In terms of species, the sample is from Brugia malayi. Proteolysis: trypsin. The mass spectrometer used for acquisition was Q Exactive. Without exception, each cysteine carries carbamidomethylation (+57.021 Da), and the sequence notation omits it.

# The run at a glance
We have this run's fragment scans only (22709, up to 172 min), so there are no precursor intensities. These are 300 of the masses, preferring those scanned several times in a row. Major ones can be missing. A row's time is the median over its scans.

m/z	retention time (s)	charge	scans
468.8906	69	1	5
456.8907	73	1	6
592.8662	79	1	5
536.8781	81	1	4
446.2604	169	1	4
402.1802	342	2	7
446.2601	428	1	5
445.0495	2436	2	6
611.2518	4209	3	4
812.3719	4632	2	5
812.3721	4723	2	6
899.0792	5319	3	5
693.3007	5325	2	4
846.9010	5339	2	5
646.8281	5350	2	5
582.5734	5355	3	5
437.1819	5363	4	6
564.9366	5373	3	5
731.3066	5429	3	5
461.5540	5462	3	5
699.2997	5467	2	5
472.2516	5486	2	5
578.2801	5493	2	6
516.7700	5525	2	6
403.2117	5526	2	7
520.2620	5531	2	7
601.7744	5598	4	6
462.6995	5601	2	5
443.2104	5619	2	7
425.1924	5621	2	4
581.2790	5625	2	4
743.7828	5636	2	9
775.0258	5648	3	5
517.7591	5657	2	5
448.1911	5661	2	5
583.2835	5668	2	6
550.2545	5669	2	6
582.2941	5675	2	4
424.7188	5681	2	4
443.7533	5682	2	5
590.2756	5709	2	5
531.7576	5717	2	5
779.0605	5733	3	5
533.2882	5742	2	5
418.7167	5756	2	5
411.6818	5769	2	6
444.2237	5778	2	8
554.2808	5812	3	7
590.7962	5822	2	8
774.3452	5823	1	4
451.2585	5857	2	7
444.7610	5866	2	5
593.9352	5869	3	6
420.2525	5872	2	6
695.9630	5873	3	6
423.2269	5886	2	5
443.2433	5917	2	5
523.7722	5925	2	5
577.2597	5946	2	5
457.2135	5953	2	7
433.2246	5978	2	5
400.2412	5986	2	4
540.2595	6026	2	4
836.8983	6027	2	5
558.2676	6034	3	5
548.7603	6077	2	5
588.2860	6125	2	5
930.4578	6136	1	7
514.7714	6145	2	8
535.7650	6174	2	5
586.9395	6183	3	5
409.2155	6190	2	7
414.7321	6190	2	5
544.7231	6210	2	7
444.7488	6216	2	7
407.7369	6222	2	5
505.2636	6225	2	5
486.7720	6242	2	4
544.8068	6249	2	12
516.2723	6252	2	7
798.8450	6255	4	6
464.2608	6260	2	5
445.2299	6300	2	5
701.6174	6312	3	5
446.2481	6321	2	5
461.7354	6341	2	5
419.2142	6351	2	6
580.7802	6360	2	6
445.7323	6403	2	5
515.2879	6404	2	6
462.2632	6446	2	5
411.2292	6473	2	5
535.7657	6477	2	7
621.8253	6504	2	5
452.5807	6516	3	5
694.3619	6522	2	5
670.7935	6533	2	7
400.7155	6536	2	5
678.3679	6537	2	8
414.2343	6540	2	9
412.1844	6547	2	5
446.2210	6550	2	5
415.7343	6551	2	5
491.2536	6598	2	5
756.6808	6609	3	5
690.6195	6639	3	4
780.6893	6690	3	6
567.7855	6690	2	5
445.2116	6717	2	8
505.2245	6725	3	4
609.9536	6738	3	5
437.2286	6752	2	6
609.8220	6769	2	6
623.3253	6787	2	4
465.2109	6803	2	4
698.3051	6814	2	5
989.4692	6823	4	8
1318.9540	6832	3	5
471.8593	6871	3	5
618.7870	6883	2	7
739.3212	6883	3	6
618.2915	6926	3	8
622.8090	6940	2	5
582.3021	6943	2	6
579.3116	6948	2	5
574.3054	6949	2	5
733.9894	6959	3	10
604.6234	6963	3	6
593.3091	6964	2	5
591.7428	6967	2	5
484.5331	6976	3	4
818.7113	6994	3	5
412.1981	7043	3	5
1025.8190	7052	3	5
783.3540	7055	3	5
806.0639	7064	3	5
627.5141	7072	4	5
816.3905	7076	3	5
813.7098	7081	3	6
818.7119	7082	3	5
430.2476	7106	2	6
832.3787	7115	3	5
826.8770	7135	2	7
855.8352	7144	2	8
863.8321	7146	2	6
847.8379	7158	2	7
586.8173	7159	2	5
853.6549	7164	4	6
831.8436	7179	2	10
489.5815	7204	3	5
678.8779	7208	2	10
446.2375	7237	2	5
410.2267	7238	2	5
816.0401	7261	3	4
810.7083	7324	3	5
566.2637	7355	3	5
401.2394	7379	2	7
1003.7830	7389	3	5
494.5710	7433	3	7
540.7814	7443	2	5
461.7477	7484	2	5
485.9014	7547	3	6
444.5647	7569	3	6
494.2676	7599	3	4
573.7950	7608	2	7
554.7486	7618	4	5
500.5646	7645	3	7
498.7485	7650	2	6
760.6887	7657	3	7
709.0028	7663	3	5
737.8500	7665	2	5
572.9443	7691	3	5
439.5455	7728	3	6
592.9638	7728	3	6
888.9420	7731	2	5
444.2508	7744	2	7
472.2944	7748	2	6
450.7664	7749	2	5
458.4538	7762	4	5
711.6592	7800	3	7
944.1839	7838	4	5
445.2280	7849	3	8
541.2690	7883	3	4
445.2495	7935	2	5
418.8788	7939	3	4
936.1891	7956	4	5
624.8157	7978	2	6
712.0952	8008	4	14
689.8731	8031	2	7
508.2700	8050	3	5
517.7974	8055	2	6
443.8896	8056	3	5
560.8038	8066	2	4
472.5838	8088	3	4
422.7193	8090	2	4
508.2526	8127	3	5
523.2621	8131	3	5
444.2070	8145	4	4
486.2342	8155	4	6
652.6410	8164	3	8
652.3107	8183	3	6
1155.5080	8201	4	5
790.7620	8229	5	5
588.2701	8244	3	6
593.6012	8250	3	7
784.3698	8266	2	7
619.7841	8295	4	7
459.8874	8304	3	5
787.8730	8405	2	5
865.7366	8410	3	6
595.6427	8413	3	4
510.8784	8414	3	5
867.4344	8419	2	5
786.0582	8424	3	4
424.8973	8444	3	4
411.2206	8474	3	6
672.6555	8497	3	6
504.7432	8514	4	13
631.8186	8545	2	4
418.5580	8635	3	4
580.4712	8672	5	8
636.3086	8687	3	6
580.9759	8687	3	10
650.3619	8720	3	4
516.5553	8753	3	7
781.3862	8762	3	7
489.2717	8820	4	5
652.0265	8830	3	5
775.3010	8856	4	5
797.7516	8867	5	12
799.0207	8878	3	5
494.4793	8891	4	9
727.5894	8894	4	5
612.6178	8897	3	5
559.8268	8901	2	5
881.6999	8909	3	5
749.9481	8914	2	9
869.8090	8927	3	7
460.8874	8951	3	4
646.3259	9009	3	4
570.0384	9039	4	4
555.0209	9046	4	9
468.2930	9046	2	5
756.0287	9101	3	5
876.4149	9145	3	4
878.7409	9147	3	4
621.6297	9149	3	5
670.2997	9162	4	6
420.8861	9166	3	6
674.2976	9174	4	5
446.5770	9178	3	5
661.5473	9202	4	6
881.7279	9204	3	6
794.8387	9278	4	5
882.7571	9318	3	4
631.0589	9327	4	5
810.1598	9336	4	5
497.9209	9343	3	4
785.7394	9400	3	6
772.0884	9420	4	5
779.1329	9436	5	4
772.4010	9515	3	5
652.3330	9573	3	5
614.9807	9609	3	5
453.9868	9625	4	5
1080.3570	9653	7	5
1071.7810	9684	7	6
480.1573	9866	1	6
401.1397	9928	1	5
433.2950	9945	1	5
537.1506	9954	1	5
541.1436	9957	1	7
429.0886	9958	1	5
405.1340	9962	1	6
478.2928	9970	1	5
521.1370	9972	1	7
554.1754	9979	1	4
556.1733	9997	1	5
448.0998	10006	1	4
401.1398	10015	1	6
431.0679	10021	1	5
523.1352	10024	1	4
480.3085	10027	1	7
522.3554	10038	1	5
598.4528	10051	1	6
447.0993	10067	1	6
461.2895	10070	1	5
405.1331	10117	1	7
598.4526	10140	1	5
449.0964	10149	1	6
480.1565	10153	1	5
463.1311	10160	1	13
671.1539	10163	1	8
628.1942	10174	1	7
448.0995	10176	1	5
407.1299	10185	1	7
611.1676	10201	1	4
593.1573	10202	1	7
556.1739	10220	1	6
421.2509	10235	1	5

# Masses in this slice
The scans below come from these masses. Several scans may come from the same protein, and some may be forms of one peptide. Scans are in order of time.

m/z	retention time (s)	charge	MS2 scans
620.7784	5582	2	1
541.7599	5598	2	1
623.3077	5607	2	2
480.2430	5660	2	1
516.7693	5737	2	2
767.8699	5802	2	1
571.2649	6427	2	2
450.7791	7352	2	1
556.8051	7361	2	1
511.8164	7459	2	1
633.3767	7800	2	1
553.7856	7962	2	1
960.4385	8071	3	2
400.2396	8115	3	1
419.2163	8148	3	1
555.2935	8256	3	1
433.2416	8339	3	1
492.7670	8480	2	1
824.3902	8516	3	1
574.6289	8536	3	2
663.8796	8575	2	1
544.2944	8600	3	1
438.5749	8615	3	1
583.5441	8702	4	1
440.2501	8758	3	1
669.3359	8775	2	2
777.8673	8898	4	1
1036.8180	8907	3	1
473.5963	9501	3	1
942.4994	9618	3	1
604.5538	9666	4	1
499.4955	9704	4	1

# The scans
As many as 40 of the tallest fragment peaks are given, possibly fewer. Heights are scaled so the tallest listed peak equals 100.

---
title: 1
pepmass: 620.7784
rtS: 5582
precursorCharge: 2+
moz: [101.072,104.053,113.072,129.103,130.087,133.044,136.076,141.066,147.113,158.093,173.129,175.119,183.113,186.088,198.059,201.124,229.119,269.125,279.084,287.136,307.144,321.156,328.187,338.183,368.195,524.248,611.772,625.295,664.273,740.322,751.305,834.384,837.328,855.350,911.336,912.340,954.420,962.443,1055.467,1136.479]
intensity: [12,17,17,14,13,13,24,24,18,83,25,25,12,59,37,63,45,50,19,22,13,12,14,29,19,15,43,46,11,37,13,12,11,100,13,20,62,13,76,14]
Peptide: NATVDDTGEYR (confidence 99%)
Interpreted peaks:
- 855.35: y7
- 158.09: a2
- 1055.47: y9
- 201.12: int TV
- 954.42: y8
- 186.09: b2
- 269.13: b3-H2O
- 625.30: y5
- 611.77: precursor-H2O 2+
- 740.32: y6
- 338.18: y2
- 173.13: int TV-CO
- 175.12: y1
- 136.08: imm Y
- 287.14: b3
- 368.20: b4-H2O
- 524.25: y4
- 183.11: int TV-H2O
- 321.16: y2-NH3

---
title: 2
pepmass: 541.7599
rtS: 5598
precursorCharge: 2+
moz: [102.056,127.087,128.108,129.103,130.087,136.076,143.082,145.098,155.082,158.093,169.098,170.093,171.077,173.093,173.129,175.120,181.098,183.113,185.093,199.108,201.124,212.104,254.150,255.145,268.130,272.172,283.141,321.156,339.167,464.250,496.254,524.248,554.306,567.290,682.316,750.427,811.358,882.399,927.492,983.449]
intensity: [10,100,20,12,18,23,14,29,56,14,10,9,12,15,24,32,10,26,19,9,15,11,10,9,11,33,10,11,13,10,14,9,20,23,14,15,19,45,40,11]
Peptide: VTAEDAGTYR (confidence 99%)
Interpreted peaks:
- 882.40: y8
- 175.12: y1
- 183.11: b2-H2O
- 173.13: a2
- 567.29: y5
- 136.08: imm Y
- 811.36: y7
- 201.12: b2
- 496.25: y4
- 158.09: y1-NH3
- 682.32: y6
- 983.45: y9
- 321.16: y2-NH3
- 102.06: imm E
- 254.15: b3-H2O

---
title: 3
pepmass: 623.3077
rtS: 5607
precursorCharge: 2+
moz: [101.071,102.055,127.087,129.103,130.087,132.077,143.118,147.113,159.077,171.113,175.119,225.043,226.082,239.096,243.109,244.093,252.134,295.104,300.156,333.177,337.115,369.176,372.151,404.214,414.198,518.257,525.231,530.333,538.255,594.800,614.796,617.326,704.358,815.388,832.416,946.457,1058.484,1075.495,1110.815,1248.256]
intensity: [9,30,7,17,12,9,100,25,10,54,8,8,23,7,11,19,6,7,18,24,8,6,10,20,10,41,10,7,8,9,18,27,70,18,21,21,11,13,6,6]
Peptide: GLENQSVNAGEK (confidence 99%)
Interpreted peaks:
- 143.12: a2
- 704.36: y7
- 171.11: b2
- 518.26: y5
- 102.06: imm E
- 617.33: y6
- 147.11: y1
- 333.18: y3
- 226.08: int EN-H2O
- 832.42: y8
- 946.46: y9
- 404.21: y4
- 244.09: int EN
- 614.80: precursor-NH3 2+
- 300.16: b3
- 815.39: y8-NH3
- 129.10: y1-H2O
- 1075.50: y10
- 130.09: y1-NH3
- 243.11: int NQ
- 1058.48: y10-NH3
- 525.23: b5-NH3
- 414.20: b4
- 372.15: int ENQ
- 101.07: imm Q
- 594.80: y11 2+
- 538.26: y10 2+

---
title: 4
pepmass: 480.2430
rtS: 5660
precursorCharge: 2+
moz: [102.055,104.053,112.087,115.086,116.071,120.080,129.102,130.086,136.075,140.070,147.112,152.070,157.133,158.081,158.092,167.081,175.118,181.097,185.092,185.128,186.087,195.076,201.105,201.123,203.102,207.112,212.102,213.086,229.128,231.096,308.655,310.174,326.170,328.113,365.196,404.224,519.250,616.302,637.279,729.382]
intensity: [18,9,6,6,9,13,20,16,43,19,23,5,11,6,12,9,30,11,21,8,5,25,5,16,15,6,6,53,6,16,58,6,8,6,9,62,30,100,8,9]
Peptide: ETLPDGTAR (confidence 99%)
Interpreted peaks:
- 616.30: y6
- 404.22: y4
- 308.66: y6 2+
- 213.09: b2-H2O
- 519.25: y5
- 175.12: y1
- 102.06: a1
- 231.10: b2
- 203.10: a2
- 158.09: y1-NH3
- 365.20: y7 2+
- 729.38: y7
- 326.17: b3-H2O
- 112.09: imm R-NH3
- 229.13: y2-NH3

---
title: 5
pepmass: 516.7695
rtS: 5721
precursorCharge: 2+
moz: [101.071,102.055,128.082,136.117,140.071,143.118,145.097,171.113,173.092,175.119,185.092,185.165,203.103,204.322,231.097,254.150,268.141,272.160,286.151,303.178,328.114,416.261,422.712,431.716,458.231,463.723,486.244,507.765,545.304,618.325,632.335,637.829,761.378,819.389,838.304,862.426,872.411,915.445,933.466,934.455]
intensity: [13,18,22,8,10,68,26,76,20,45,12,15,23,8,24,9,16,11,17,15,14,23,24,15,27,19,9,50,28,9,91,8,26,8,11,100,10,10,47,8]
Peptide: VATESELQR (confidence 99%)
Interpreted peaks:
- 862.43: y7
- 632.34: y5
- 171.11: b2
- 143.12: a2
- 507.77: precursor-H2O 2+
- 933.47: y8
- 175.12: y1
- 545.30: y4
- 458.23: y8-H2O 2+
- 761.38: y6
- 145.10: int AT-CO
- 231.10: int TE
- 422.71: y7-H2O 2+
- 416.26: y3
- 203.10: int TE-CO
- 173.09: int AT
- 102.06: imm E
- 286.15: y2-NH3
- 431.72: y7 2+
- 303.18: y2
- 101.07: imm Q
- 272.16: b3
- 915.45: y8-H2O
- 254.15: b3-H2O

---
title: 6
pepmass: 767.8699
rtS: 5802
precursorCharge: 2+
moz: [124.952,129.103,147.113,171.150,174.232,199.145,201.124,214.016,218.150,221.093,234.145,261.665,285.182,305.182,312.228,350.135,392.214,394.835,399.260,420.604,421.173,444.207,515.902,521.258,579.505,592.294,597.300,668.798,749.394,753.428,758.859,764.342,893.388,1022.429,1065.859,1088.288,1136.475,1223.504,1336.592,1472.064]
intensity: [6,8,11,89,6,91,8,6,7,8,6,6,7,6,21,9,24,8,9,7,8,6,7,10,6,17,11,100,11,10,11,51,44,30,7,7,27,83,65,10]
Peptide: VVLSNEEGDAESSAK (confidence 90%)
Interpreted peaks:
- 668.80: y13 2+
- 199.15: b2
- 171.15: a2
- 1223.50: y12
- 1336.59: y13
- 764.34: y8
- 893.39: y9
- 1022.43: y10
- 1136.48: y11
- 392.21: y4
- 312.23: b3
- 592.29: y6
- 758.86: precursor-H2O 2+
- 147.11: y1
- 521.26: y5
- 399.26: b4
- 129.10: y1-H2O
- 201.12: y2-NH3
- 218.15: y2
- 305.18: y3
- 444.21: int LSNE

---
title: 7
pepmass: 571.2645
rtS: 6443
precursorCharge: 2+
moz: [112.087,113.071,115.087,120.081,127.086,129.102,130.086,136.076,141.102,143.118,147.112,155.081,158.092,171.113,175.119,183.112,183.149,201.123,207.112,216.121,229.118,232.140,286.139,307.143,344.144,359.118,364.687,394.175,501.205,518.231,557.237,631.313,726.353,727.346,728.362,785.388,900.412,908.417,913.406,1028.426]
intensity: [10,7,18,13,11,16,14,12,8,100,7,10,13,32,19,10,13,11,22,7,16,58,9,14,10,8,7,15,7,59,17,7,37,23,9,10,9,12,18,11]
Peptide: LDDAGIYSCK (confidence 99%)
Interpreted peaks:
- 727.35: y6
- 913.41: y8
- 557.24: y4
- 229.12: b2
- 129.10: y1-H2O
- 394.18: y3
- 307.14: y2
- 130.09: y1-NH3
- 136.08: imm Y
- 201.12: a2
- 1028.43: y9
- 344.14: b3
- 359.12: int DDAG
- 147.11: y1

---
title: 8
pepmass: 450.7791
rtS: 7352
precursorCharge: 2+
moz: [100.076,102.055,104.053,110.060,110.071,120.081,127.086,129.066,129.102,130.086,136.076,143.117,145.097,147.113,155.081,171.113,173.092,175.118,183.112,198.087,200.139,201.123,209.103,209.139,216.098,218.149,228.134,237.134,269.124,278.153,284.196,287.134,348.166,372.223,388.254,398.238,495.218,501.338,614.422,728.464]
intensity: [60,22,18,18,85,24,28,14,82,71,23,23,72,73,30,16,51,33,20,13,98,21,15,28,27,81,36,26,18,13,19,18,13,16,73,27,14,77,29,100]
Peptide: ATNIIGIAK (confidence 99%)
Interpreted peaks:
- 728.46: y7
- 200.14: y2-H2O
- 129.10: y1-H2O
- 218.15: y2
- 501.34: y5
- 388.25: y4
- 147.11: y1
- 145.10: a2
- 130.09: y1-NH3
- 173.09: b2
- 228.13: int NI
- 155.08: b2-H2O
- 614.42: y6
- 398.24: int NIIG
- 216.10: int TN
- 143.12: int IG-CO
- 201.12: y2-NH3
- 284.20: int IIG
- 269.12: b3-H2O
- 287.13: b3
- 171.11: int IG
- 198.09: int TN-H2O

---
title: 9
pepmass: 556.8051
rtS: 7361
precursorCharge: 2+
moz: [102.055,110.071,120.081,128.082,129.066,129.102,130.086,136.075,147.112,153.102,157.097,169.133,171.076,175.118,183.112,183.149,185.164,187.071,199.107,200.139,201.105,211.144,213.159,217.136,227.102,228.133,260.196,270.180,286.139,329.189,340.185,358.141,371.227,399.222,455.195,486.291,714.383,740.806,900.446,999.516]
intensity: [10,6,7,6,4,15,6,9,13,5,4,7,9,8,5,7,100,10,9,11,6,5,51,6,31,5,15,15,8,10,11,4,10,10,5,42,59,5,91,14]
Peptide: IVGEPMPEIK (confidence 99%)
Interpreted peaks:
- 185.16: a2
- 900.45: y8
- 714.38: y6
- 213.16: b2
- 486.29: y4
- 227.10: int EP
- 260.20: y2
- 129.10: y1-H2O
- 270.18: b3
- 999.52: y9
- 147.11: y1
- 340.19: int PEI
- 399.22: b4
- 371.23: y3-H2O
- 187.07: int GE
- 102.06: imm E
- 199.11: int EP-CO
- 286.14: int VGE
- 130.09: y1-NH3
- 455.20: int EPMP
- 358.14: int EPM
- 157.10: int VG

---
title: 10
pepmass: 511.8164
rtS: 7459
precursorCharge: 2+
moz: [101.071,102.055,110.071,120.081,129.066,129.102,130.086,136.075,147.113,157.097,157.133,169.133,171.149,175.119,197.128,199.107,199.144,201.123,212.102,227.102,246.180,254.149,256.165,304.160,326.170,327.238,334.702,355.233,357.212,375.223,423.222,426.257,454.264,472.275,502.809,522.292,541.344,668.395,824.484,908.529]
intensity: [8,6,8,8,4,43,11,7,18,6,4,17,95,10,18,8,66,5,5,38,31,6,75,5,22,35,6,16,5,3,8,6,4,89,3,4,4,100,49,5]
Peptide: VVGVPVPEVK (confidence 99%)
Interpreted peaks:
- 668.40: y6
- 171.15: a2
- 472.28: y4
- 256.17: b3
- 199.14: b2
- 824.48: y8
- 129.10: y1-H2O
- 227.10: int PE
- 327.24: a4
- 246.18: y2
- 326.17: int VPE
- 147.11: y1
- 197.13: int VP
- 169.13: int VP-CO
- 355.23: b4
- 130.09: y1-NH3
- 199.11: int PE-CO
- 423.22: int PVPE
- 254.15: int GVP
- 157.10: int VG
- 102.06: imm E
- 334.70: y6 2+
- 357.21: y3-H2O
- 454.26: y4-H2O
- 522.29: int PVPEV
- 375.22: y3
- 502.81: precursor-H2O 2+

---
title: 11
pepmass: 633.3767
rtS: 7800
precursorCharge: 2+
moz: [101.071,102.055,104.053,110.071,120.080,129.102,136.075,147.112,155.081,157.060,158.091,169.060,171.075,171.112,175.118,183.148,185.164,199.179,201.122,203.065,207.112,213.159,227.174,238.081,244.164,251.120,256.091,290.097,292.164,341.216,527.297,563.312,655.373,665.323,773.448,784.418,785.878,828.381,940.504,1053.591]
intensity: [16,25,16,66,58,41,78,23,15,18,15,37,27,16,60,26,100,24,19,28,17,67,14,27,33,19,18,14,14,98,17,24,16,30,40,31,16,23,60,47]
Peptide: VLLGVEVNTPPK (confidence 99%)
Interpreted peaks:
- 185.16: a2
- 341.22: y3
- 213.16: b2
- 940.50: y9
- 1053.59: y10
- 129.10: y1-H2O
- 244.16: y2
- 784.42: y7
- 102.06: imm E
- 147.11: y1
- 527.30: y10 2+
- 655.37: y6

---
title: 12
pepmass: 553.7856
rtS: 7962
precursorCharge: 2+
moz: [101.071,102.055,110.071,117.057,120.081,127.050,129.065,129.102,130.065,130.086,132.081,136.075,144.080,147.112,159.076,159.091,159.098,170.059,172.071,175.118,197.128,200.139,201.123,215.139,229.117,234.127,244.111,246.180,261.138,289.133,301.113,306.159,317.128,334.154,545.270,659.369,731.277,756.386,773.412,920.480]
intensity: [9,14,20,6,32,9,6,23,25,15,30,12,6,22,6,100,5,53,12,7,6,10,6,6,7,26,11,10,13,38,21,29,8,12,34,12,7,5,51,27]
Peptide: WFNGENIVK (confidence 99%)
Interpreted peaks:
- 159.09: imm W
- 773.41: y7
- 545.27: precursor-NH3 2+
- 120.08: imm F
- 306.16: a2
- 920.48: y8
- 129.10: y1-H2O
- 147.11: y1
- 301.11: int NGE
- 130.09: y1-NH3
- 102.06: imm E
- 172.07: int NG
- 334.15: b2
- 659.37: y6
- 246.18: y2
- 731.28: b6-NH3
- 756.39: y7-NH3

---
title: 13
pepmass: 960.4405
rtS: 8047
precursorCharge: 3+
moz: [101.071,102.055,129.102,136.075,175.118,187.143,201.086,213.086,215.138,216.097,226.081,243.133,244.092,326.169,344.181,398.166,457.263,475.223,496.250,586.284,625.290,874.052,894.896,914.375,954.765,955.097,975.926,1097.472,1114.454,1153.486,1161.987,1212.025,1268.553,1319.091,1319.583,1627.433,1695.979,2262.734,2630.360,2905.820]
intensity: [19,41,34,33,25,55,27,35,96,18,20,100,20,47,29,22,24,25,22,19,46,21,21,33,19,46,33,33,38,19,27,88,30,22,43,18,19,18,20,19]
Peptide: LETITQNEYSLETDKAESSDEGTYR (confidence 90%)
Interpreted peaks:
- 243.13: b2
- 215.14: a2
- 1212.03: y21 2+
- 326.17: b3-H2O
- 955.10: precursor-NH3 3+ isotope
- 625.29: y5
- 1319.58: y23 2+ isotope
- 102.06: imm E
- 1114.45: y10
- 136.08: imm Y
- 914.38: y8
- 975.93: y17 2+
- 1097.47: y19 2+
- 1268.55: y22 2+
- 344.18: b3
- 201.09: int AE
- 175.12: y1
- 457.26: b4
- 1319.09: y23 2+
- 496.25: y4
- 226.08: int NE-H2O
- 244.09: int NE
- 101.07: imm Q
- 954.77: precursor-NH3 3+
- 216.10: int NE-CO

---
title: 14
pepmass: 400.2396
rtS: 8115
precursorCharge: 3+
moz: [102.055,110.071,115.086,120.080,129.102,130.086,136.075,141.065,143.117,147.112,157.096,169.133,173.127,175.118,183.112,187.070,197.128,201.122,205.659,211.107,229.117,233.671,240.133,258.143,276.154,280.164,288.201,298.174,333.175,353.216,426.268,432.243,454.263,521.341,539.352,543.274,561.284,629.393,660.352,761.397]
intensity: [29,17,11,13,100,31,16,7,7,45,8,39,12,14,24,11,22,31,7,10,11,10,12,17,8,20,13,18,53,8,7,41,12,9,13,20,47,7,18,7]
Peptide: LKPVTVEVGEK (confidence 99%)
Interpreted peaks:
- 129.10: y1-H2O
- 333.18: y3
- 561.28: y5
- 147.11: y1
- 432.24: y4
- 130.09: y1-NH3
- 102.06: imm E
- 280.16: int PVT-H2O
- 543.27: y5-H2O
- 298.17: int PVT
- 660.35: y6
- 258.14: y2-H2O
- 539.35: b5
- 521.34: b5-H2O
- 276.15: y2
- 426.27: int KPVT
- 761.40: y7

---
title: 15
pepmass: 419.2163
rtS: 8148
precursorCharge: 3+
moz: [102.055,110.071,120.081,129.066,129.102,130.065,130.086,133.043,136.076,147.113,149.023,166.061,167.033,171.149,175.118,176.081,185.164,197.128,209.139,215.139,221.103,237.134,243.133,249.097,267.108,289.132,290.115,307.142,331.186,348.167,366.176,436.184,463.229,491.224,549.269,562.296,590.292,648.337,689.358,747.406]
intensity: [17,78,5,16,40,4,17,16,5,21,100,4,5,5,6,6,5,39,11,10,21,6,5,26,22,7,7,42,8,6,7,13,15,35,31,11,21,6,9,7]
Peptide: ELEHVVLECK (confidence 99%)
Interpreted peaks:
- 110.07: imm H
- 307.14: y2
- 129.10: y1-H2O
- 491.22: b4-H2O
- 549.27: y4
- 249.10: int EH-H2O
- 267.11: int EH
- 147.11: y1
- 590.29: b5-H2O
- 102.06: a1
- 130.09: y1-NH3
- 133.04: imm C(cam)
- 436.18: y3
- 209.14: int HV-CO
- 215.14: a2
- 689.36: b6-H2O
- 366.18: int EHV
- 289.13: y2-H2O
- 747.41: y6
- 290.12: y2-NH3
- 237.13: int HV
- 348.17: int EHV-H2O
- 648.34: y5
- 243.13: b2

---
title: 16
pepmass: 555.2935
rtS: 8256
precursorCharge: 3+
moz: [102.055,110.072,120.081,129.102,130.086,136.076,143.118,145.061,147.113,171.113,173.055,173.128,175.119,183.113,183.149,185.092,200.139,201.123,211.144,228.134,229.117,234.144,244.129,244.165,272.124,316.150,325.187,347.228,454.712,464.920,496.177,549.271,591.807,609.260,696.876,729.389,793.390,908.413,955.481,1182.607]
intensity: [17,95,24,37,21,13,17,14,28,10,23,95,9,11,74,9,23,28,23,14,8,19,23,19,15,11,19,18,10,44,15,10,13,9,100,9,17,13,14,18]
Peptide: DGVPINIDNEHIISK (confidence 99%)
Interpreted peaks:
- 696.88: y12 2+
- 110.07: imm H
- 173.13: int IS-CO
- 183.15: int PI-CO
- 464.92: y12 3+
- 129.10: y1-H2O
- 147.11: y1
- 201.12: int IS
- 173.06: b2
- 211.14: int PI
- 200.14: int IN-CO
- 244.13: a3
- 130.09: y1-NH3
- 325.19: int PIN
- 234.14: y2
- 347.23: y3
- 1182.61: y10
- 102.06: imm E
- 272.12: b3
- 496.18: int DNEH
- 145.06: a2
- 228.13: int IN
- 955.48: y8
- 591.81: y10 2+
- 183.11: int IS-H2O
- 229.12: int ID

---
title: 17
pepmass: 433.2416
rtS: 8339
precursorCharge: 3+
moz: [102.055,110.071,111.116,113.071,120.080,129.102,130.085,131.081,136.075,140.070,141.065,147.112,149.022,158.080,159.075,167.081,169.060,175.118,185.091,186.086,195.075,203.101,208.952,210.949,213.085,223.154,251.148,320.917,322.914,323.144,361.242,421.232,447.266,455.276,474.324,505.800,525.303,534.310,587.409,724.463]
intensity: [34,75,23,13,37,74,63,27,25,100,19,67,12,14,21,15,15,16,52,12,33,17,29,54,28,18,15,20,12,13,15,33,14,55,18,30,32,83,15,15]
Peptide: ETGTGQHILTIK (confidence 99%)
Interpreted peaks:
- 534.31: y10 2+
- 110.07: imm H
- 129.10: y1-H2O
- 147.11: y1
- 130.09: y1-NH3
- 455.28: y8 2+
- 102.06: a1
- 525.30: y10-H2O 2+
- 505.80: y9 2+
- 213.09: b2-H2O
- 131.08: int TG-CO
- 159.08: int TG
- 141.07: int TG-H2O
- 474.32: y4
- 223.15: int HI-CO
- 203.10: a2
- 724.46: y6
- 251.15: int HI
- 361.24: y3
- 587.41: y5
- 323.14: int GQH
- 186.09: int GQ

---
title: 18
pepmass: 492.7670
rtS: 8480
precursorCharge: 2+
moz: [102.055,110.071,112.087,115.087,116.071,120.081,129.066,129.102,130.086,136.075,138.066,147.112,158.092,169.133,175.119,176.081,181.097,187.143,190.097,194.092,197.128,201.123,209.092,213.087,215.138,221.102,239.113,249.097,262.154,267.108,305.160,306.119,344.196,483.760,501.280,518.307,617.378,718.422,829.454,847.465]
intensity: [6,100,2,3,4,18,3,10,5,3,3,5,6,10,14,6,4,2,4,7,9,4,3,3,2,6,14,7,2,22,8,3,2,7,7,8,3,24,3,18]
Peptide: HETVPVFR (confidence 99%)
Interpreted peaks:
- 110.07: imm H
- 718.42: y6
- 267.11: b2
- 847.47: y7
- 120.08: imm F
- 175.12: y1
- 239.11: a2
- 169.13: int VP-CO
- 197.13: int VP
- 305.16: y2-NH3
- 518.31: y4
- 501.28: y4-NH3
- 483.76: precursor-H2O 2+
- 249.10: b2-H2O
- 102.06: imm E
- 158.09: y1-NH3
- 201.12: int TV
- 617.38: y5
- 829.45: y7-H2O
- 344.20: int PVF
- 112.09: imm R-NH3

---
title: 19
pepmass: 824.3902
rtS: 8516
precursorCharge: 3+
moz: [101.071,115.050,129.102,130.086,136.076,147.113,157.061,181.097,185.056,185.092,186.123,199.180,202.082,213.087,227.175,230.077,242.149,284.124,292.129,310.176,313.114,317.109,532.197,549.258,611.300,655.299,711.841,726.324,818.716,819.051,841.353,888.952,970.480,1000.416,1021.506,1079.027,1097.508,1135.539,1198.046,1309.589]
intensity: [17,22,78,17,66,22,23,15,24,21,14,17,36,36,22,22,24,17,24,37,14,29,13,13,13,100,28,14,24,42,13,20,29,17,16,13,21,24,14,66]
Peptide: SNDNTYQLLIPDAGKDDTAEYK (confidence 99%)
Interpreted peaks:
- 655.30: y12 2+
- 129.10: y1-H2O
- 136.08: imm Y
- 1309.59: y12
- 819.05: precursor-NH3 3+ isotope
- 310.18: y2
- 202.08: b2
- 213.09: int PD
- 317.11: b3
- 970.48: y17 2+
- 711.84: y13 2+
- 242.15: int QL
- 1135.54: y20 2+
- 292.13: int YQ
- 818.72: precursor-NH3 3+
- 185.06: b2-NH3
- 147.11: y1
- 230.08: int ND
- 227.18: int LL
- 1097.51: y10
- 185.09: int PD-CO
- 888.95: y16 2+
- 101.07: imm Q
- 199.18: int LL-CO
- 130.09: y1-NH3
- 284.12: int PDA
- 186.12: int GK
- 726.32: y6
- 532.20: b5
- 841.35: y7
- 549.26: y10 2+
- 611.30: y5

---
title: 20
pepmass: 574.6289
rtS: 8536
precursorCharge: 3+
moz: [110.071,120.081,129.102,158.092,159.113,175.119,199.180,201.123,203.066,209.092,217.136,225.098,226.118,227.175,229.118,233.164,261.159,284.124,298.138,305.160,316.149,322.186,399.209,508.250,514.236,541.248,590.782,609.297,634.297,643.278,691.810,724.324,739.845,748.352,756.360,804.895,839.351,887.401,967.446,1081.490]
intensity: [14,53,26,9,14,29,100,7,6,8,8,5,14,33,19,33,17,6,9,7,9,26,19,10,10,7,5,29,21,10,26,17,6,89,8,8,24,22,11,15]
Peptide: LIIDSVNKDDTGEFR (confidence 99%)
Interpreted peaks:
- 199.18: a2
- 748.35: y13 2+
- 120.08: imm F
- 227.18: b2
- 609.30: y5
- 175.12: y1
- 691.81: y12 2+
- 322.19: y2
- 839.35: y7
- 634.30: y11 2+
- 229.12: int ID
- 724.32: y6
- 1081.49: y9
- 226.12: y3 2+
- 967.45: y8
- 508.25: y4
- 158.09: y1-NH3
- 316.15: int IDS
- 298.14: int IDS-H2O
- 804.90: y14 2+
- 541.25: y9 2+
- 305.16: y2-NH3
- 201.12: int ID-CO
- 739.85: y13-NH3 2+
- 203.07: int DS
- 590.78: y10 2+

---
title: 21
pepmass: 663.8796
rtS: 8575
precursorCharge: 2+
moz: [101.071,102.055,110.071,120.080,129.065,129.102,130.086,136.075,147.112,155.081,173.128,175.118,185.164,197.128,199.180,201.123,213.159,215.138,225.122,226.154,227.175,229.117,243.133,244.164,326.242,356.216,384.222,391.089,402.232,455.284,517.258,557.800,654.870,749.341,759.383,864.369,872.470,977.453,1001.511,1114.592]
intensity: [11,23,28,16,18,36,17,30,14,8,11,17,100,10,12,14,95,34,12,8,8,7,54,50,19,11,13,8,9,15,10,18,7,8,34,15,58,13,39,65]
Peptide: LVLEIELDGTPK (confidence 99%)
Interpreted peaks:
- 185.16: a2
- 213.16: b2
- 1114.59: y10
- 872.47: y8
- 243.13: int LE
- 244.16: y2
- 1001.51: y9
- 129.10: y1-H2O
- 759.38: y7
- 215.14: int LE-CO
- 102.06: imm E
- 326.24: b3
- 557.80: y10 2+
- 130.09: y1-NH3
- 455.28: b4
- 147.11: y1
- 201.12: int LD-CO
- 384.22: y4-H2O
- 225.12: int LE-H2O
- 356.22: int LEI
- 517.26: y5
- 402.23: y4
- 226.15: y2-H2O
- 654.87: precursor-H2O 2+
- 229.12: int LD

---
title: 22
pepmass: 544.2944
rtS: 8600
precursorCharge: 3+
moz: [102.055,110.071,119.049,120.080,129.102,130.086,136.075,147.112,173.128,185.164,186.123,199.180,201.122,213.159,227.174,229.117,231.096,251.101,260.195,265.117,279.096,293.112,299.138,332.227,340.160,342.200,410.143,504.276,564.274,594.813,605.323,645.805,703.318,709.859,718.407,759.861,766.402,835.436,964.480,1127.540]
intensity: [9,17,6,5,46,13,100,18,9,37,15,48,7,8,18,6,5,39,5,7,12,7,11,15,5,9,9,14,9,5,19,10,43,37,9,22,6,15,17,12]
Peptide: VITEYHEDGTIILK (confidence 90%)
Interpreted peaks:
- 136.08: imm Y
- 129.10: y1-H2O
- 709.86: y12 2+
- 185.16: a2
- 147.11: y1
- 110.07: imm H
- 504.28: y9-H2O 2+
- 130.09: y1-NH3
- 102.06: imm E
- 213.16: b2
- 766.40: y13 2+
- 260.20: y2
- 594.81: y10 2+

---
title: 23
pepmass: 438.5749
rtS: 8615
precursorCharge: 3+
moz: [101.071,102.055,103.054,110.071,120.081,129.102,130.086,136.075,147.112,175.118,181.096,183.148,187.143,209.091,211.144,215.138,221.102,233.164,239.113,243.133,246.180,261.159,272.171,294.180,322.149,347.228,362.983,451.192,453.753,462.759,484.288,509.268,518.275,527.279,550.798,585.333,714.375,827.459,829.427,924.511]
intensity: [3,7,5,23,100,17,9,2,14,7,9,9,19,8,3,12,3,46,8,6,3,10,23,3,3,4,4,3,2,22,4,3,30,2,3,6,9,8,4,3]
Peptide: FIEPLETHTVK (confidence 99%)
Interpreted peaks:
- 120.08: imm F
- 233.16: a2
- 518.28: y9-H2O 2+
- 110.07: imm H
- 462.76: y8 2+
- 129.10: y1-H2O
- 147.11: y1
- 215.14: int IE-CO
- 261.16: b2
- 130.09: y1-NH3
- 714.38: y6
- 183.15: int PL-CO
- 239.11: int TH
- 827.46: y7
- 102.06: imm E
- 243.13: int IE
- 585.33: y5
- 347.23: y3
- 484.29: y4
- 924.51: y8
- 211.14: int PL
- 221.10: int TH-H2O
- 246.18: y2
- 527.28: y9 2+
- 453.75: y8-H2O 2+

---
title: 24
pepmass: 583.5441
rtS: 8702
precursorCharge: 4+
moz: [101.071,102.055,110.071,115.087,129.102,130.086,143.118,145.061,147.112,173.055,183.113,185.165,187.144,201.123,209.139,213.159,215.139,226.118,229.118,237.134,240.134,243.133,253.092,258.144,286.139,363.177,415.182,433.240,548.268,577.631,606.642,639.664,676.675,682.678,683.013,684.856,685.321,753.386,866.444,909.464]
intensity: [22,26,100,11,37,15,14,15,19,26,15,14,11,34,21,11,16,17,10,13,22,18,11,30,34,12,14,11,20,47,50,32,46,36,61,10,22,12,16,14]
Peptide: DGLEVSPQHVTIEQLHDGTQK (confidence 99%)
Interpreted peaks:
- 110.07: imm H
- 683.01: y18 3+ isotope
- 606.64: y16 3+
- 577.63: y15 3+
- 129.10: y1-H2O
- 682.68: y18 3+
- 201.12: int VT
- 286.14: b3
- 639.66: y17 3+
- 258.14: a3
- 173.06: b2
- 102.06: imm E
- 101.07: imm Q
- 685.32: y6
- 209.14: int HV-CO
- 548.27: y5
- 147.11: y1
- 243.13: int LE
- 226.12: int PQ
- 215.14: int TI
- 130.09: y1-NH3
- 183.11: int VT-H2O
- 145.06: a2
- 415.18: b4
- 909.46: y16 2+
- 237.13: int HV
- 363.18: int PQH
- 753.39: y13 2+
- 253.09: int HD
- 187.14: int TI-CO
- 433.24: y4
- 684.86: y12 2+
- 229.12: int EV

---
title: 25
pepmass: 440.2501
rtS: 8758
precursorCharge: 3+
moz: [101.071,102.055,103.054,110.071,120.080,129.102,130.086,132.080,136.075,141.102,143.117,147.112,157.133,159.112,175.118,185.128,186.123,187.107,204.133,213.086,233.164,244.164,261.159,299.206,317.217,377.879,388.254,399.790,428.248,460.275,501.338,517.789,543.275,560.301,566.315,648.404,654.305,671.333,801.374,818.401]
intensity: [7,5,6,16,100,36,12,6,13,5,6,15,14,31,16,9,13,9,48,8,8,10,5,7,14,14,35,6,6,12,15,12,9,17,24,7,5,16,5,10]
Peptide: KGIEDQFIAIGK (confidence 99%)
Interpreted peaks:
- 120.08: imm F
- 204.13: y2
- 129.10: y1-H2O
- 388.25: y4
- 159.11: y3 2+
- 671.33: b6
- 501.34: y5
- 147.11: y1
- 317.22: y3
- 157.13: int IA-CO
- 186.12: b2
- 130.09: y1-NH3
- 818.40: b7
- 185.13: int IA
- 543.28: b5
- 187.11: y2-NH3
- 233.16: int FI-CO
- 101.07: imm Q
- 648.40: y6
- 299.21: b3
- 428.25: b4
- 141.10: b3-H2O 2+
- 801.37: b7-NH3
- 261.16: int FI
- 654.31: b6-NH3
- 102.06: imm E

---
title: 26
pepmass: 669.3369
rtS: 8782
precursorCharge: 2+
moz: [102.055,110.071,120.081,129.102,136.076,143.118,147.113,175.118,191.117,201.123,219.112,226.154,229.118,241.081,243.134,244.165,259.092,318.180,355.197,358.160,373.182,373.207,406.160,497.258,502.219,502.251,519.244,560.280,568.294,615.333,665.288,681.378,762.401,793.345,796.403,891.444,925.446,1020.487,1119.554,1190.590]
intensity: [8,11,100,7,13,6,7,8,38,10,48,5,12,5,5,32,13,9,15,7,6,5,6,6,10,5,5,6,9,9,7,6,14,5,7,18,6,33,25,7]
Peptide: FAVEEFLEEPK (confidence 99%)
Interpreted peaks:
- 120.08: imm F
- 219.11: b2
- 191.12: a2
- 1020.49: y8
- 244.17: y2
- 1119.55: y9
- 891.44: y7
- 355.20: y3-H2O
- 762.40: y6
- 259.09: int EE
- 229.12: int VE
- 201.12: int VE-CO
- 615.33: y5
- 318.18: b3
- 102.06: imm E
- 1190.59: y10
- 147.11: y1
- 358.16: int VEE
- 129.10: y1-H2O
- 406.16: int EEF
- 560.28: y9 2+
- 373.21: y3
- 502.25: y4
- 243.13: int LE
- 519.24: int EEFL
- 226.15: y2-H2O
- 241.08: int EE-H2O
Likely co-fragmented peptide: RTDEYQSSLEDLANAHR/3 at m/z 668.98, with y1 175.12, b3 373.18, y4 497.26, y5 568.29, b5 665.29, y6 681.38, b6 793.35, y7 796.40, y8 925.45

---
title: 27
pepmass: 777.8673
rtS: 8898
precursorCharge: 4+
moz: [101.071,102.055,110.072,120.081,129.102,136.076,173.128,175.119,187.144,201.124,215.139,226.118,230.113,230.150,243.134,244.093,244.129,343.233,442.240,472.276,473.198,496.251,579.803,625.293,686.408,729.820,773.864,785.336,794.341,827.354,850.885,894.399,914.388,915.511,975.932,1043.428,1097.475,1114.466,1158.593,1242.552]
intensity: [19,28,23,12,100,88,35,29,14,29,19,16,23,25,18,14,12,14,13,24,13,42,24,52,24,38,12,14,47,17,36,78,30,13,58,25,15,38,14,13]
Against scan 13, the neutral mass is about 229.14 Da heavier. Recurring here: that scan's y1, y4, y5, y8, y10, y17 2+ and y19 2+. Moved by the same mass: that scan's b2 to 472.28 (b4 here), b4 to 686.41 (b6 here).
Peptide: TKLETITQNEYSLETDKAESSDEGTYR (confidence 99%)
Interpreted peaks:
- 136.08: imm Y
- 894.40: y16 2+
- 975.93: y17 2+
- 625.29: y5
- 794.34: y14 2+
- 496.25: y4
- 729.82: y13 2+
- 1114.47: y10
- 850.89: y15 2+
- 173.13: int SL-CO
- 914.39: y8
- 175.12: y1
- 201.12: int SL
- 102.06: imm E
- 230.15: b2
- 1043.43: y9
- 579.80: b10 2+
- 472.28: b4
- 686.41: b6
- 230.11: int TQ
- 215.14: int TI
- 101.07: imm Q
- 243.13: int LE
- 827.35: y7
- 1097.48: y19 2+
- 187.14: int TI-CO
- 244.09: int NE
- 343.23: b3
- 785.34: y14-H2O 2+
- 1158.59: b10
- 473.20: int TQNE
- 1242.55: y11
- 915.51: b8
- 244.13: int DK

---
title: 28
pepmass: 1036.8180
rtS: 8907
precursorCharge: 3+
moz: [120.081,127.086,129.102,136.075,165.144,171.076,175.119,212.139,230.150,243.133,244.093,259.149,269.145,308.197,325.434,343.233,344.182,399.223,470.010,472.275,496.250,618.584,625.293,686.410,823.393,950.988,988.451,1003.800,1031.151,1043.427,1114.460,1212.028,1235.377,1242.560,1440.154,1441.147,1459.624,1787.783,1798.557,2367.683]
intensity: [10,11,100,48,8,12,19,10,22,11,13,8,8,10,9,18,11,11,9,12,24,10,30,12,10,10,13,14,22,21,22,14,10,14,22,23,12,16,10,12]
Same neutral mass as scan 27, in a different charge state and at about the same time. The peaks in common include that scan's b4, b6, y1, y4, y5, y9, y10 and y11.
Peptide: TKLETITQNEYSLETDKAESSDEGTYR (confidence 90%)
Interpreted peaks:
- 136.08: imm Y
- 625.29: y5
- 496.25: y4
- 1114.46: y10
- 230.15: b2
- 1440.15: y25 2+
- 1031.15: precursor-NH3 3+
- 1043.43: y9
- 175.12: y1
- 343.23: b3
- 1787.78: y16
- 1212.03: y21 2+
- 1242.56: y11
- 244.09: int NE
- 686.41: b6
- 472.28: b4
- 344.18: int LET
- 243.13: int LE
- 212.14: b2-H2O

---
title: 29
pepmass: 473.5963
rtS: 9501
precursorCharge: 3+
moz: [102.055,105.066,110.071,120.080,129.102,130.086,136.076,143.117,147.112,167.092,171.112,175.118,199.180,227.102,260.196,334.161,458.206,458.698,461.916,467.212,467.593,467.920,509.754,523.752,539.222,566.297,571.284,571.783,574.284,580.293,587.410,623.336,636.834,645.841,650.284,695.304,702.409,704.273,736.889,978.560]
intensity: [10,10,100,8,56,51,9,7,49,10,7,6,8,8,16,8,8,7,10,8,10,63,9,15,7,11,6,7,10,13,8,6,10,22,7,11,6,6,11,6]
Peptide: KDEQGHHTLIIK (confidence 99%)
Interpreted peaks:
- 110.07: imm H
- 467.92: precursor-NH3 3+
- 129.10: y1-H2O
- 130.09: y1-NH3
- 147.11: y1
- 645.84: y11 2+
- 260.20: y2
- 523.75: b9 2+
- 580.29: b10 2+
- 695.30: b6
- 467.59: precursor-H2O 3+
- 636.83: b11 2+
- 102.06: imm E
- 467.21: b8 2+
- 458.21: b8-H2O 2+
- 587.41: y5
- 227.10: b2-NH3
- 571.78: b10-NH3 2+
- 458.70: b8-NH3 2+
- 571.28: b10-H2O 2+

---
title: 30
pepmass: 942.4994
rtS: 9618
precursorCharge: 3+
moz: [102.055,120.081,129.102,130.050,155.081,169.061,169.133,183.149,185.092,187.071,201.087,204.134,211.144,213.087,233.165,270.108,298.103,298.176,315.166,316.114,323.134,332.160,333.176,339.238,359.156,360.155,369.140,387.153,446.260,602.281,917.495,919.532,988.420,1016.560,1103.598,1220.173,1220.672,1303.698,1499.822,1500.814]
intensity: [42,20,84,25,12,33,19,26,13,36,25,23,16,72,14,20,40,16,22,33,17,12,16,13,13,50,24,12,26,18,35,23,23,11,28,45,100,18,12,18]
Peptide: EGEAPDFIEPIKPVTVSVGETAILEGK (confidence 90%)
Interpreted peaks:
- 1220.67: y23 2+ isotope
- 129.10: y1-H2O
- 213.09: int PD
- 360.16: int PDF
- 1220.17: y23 2+
- 102.06: a1
- 298.10: b3-H2O
- 187.07: b2
- 917.50: y9
- 316.11: b3
- 169.06: b2-H2O
- 1103.60: y11
- 183.15: int PI-CO
- 446.26: y4
- 201.09: int EA
- 369.14: b4-H2O
- 919.53: y18 2+
- 988.42: b9
- 204.13: y2
- 315.17: y3-H2O
- 120.08: imm F
- 1500.81: y15 isotope
- 1303.70: y13
- 602.28: int PDFIE
- 333.18: y3
- 298.18: int PVT
- 211.14: int PI
- 339.24: int PIK
- 359.16: a4
- 185.09: int PD-CO
- 387.15: b4
- 1499.82: y15
- 1016.56: y10

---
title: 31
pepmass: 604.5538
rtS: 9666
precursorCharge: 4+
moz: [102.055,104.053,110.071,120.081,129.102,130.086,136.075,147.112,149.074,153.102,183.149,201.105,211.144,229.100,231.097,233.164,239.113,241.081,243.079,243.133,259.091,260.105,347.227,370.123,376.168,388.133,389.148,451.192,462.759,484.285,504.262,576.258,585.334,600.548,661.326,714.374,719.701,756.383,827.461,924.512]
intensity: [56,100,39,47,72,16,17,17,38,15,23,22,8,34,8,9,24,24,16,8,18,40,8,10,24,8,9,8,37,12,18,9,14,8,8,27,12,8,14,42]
Relative to scan 23, the neutral mass is about 1101.48 Da heavier. The peaks in common include scan 23's y1, y3, y4, y5, y6, y7, y8 and y8 2+.
Peptide: MQEEEVKPMFIEPLETHTVK (confidence 90%)
Interpreted peaks:
- 104.05: imm M
- 129.10: y1-H2O
- 102.06: imm E
- 120.08: imm F
- 924.51: y8
- 260.11: b2
- 110.07: imm H
- 462.76: y8 2+
- 229.10: int PM
- 714.37: y6
- 239.11: int TH
- 241.08: int EE-H2O
- 376.17: int PMF
- 183.15: int PL-CO
- 201.11: int PM-CO
- 504.26: int KPMF
- 259.09: int EE
- 147.11: y1
- 243.08: b2-NH3
- 130.09: y1-NH3
- 585.33: y5
- 827.46: y7
- 484.29: y4
- 370.12: int EEE-H2O
- 389.15: b3
- 211.14: int PL
- 243.13: int IE
- 231.10: int ET
- 388.13: int EEE
- 347.23: y3

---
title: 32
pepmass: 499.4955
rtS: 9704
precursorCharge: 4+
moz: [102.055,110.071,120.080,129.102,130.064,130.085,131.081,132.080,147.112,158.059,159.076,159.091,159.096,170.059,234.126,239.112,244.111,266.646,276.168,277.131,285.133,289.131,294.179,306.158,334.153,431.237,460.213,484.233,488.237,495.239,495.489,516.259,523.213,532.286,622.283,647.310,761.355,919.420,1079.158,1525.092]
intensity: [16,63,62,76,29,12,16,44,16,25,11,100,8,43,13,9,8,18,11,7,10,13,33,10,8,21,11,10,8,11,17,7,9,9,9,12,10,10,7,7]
Peptide: WFKDKEEISANDTHFK (confidence 99%)
Interpreted peaks:
- 159.09: imm W
- 129.10: y1-H2O
- 110.07: imm H
- 120.08: imm F
- 294.18: y2
- 431.24: y3
- 266.65: y4 2+
- 495.49: precursor-NH3 4+ isotope
- 102.06: imm E
- 147.11: y1
- 131.08: int SA-CO
- 130.09: y1-NH3
- 647.31: y5
- 495.24: precursor-NH3 4+
- 460.21: y8 2+
- 276.17: y2-H2O
- 159.08: int SA
- 761.36: y6
- 285.13: int HF
- 919.42: y8
- 306.16: a2
- 532.29: y4
- 239.11: int TH
- 334.15: b2

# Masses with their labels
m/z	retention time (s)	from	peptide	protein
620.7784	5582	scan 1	NATVDDTGEYR	Immunoglobulin I-set domain containing protein (A0A4E9FFJ6)
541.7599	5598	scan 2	VTAEDAGTYR	Immunoglobulin I-set domain containing protein (A0A4E9FFJ6)
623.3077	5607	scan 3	GLENQSVNAGEK	Immunoglobulin I-set domain containing protein (A0A4E9FFJ6)
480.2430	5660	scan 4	ETLPDGTAR	Immunoglobulin I-set domain containing protein (A0A4E9FFJ6)
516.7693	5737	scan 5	VATESELQR	Immunoglobulin I-set domain containing protein (A0A4E9FFJ6)
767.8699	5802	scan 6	VVLSNEEGDAESSAK	Immunoglobulin I-set domain containing protein (A0A4E9FFJ6)
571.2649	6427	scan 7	LDDAGIYSCK	Immunoglobulin I-set domain containing protein (A0A4E9FFJ6)
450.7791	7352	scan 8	ATNIIGIAK	Immunoglobulin I-set domain containing protein (A0A4E9FFJ6)
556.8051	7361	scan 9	IVGEPMPEIK	Immunoglobulin I-set domain containing protein (A0A4E9FFJ6)
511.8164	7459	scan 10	VVGVPVPEVK	Immunoglobulin I-set domain containing protein (A0A4E9FFJ6)
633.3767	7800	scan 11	VLLGVEVNTPPK	Immunoglobulin I-set domain containing protein (A0A4E9FFJ6)
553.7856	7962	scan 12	WFNGENIVK	Immunoglobulin I-set domain containing protein (A0A4E9FFJ6)
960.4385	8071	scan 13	LETITQNEYSLETDKAESSDEGTYR	Immunoglobulin I-set domain containing protein (A0A4E9FFJ6)
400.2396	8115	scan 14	LKPVTVEVGEK	Immunoglobulin I-set domain containing protein (A0A4E9FFJ6)
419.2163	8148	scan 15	ELEHVVLECK	Immunoglobulin I-set domain containing protein (A0A4E9FFJ6)
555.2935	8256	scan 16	DGVPINIDNEHIISK	Immunoglobulin I-set domain containing protein (A0A4E9FFJ6)
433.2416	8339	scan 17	ETGTGQHILTIK	Immunoglobulin I-set domain containing protein (A0A4E9FFJ6)
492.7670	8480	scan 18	HETVPVFR	Immunoglobulin I-set domain containing protein (A0A4E9FFJ6)
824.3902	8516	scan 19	SNDNTYQLLIPDAGKDDTAEYK	Immunoglobulin I-set domain containing protein (A0A4E9FFJ6)
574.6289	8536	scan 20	LIIDSVNKDDTGEFR	Immunoglobulin I-set domain containing protein (A0A4E9FFJ6)
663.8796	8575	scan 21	LVLEIELDGTPK	Immunoglobulin I-set domain containing protein (A0A4E9FFJ6)
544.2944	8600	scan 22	VITEYHEDGTIILK	Immunoglobulin I-set domain containing protein (A0A4E9FFJ6)
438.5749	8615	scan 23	FIEPLETHTVK	Immunoglobulin I-set domain containing protein (A0A4E9FFJ6)
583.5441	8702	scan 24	DGLEVSPQHVTIEQLHDGTQK	Immunoglobulin I-set domain containing protein (A0A4E9FFJ6)
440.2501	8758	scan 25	KGIEDQFIAIGK	Immunoglobulin I-set domain containing protein (A0A4E9FFJ6)
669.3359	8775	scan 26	FAVEEFLEEPK	Immunoglobulin I-set domain containing protein (A0A4E9FFJ6)
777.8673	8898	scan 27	TKLETITQNEYSLETDKAESSDEGTYR	Immunoglobulin I-set domain containing protein (A0A4E9FFJ6)
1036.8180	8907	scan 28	TKLETITQNEYSLETDKAESSDEGTYR	Immunoglobulin I-set domain containing protein (A0A4E9FFJ6)
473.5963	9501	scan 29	KDEQGHHTLIIK	Immunoglobulin I-set domain containing protein (A0A4E9FFJ6)
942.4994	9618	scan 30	EGEAPDFIEPIKPVTVSVGETAILEGK	Immunoglobulin I-set domain containing protein (A0A4E9FFJ6)
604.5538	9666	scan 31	MQEEEVKPMFIEPLETHTVK	Immunoglobulin I-set domain containing protein (A0A4E9FFJ6)
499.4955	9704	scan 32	WFKDKEEISANDTHFK	Immunoglobulin I-set domain containing protein (A0A4E9FFJ6)

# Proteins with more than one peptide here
- Scans 1, 2, 3, 4, 5, 6, 7, 8, 9, 10, 11, 12, 13, 14, 15, 16, 17, 18, 19, 20, 21, 22, 23, 24, 25, 26, 27, 28, 29, 30, 31 and 32: 31 peptides of Immunoglobulin I-set domain containing protein (Bm2092, A0A4E9FFJ6). These scans cover residues 2693-2704, 2806-2815, 2914-2922, 2927-2937, 2972-2998, 3133-3152, 3284-3304, 3310-3319, 3397-3410, 3441-3476, 3487-3495, 3516-3526, 3573-3608, 3610-3633, 3688-3697, 3806-3832, 3853-3860, 3874-3885, 3956-3966, 4019-4033, 4091-4112, 4140-4163 and 4235-4246 of its 7570 residues.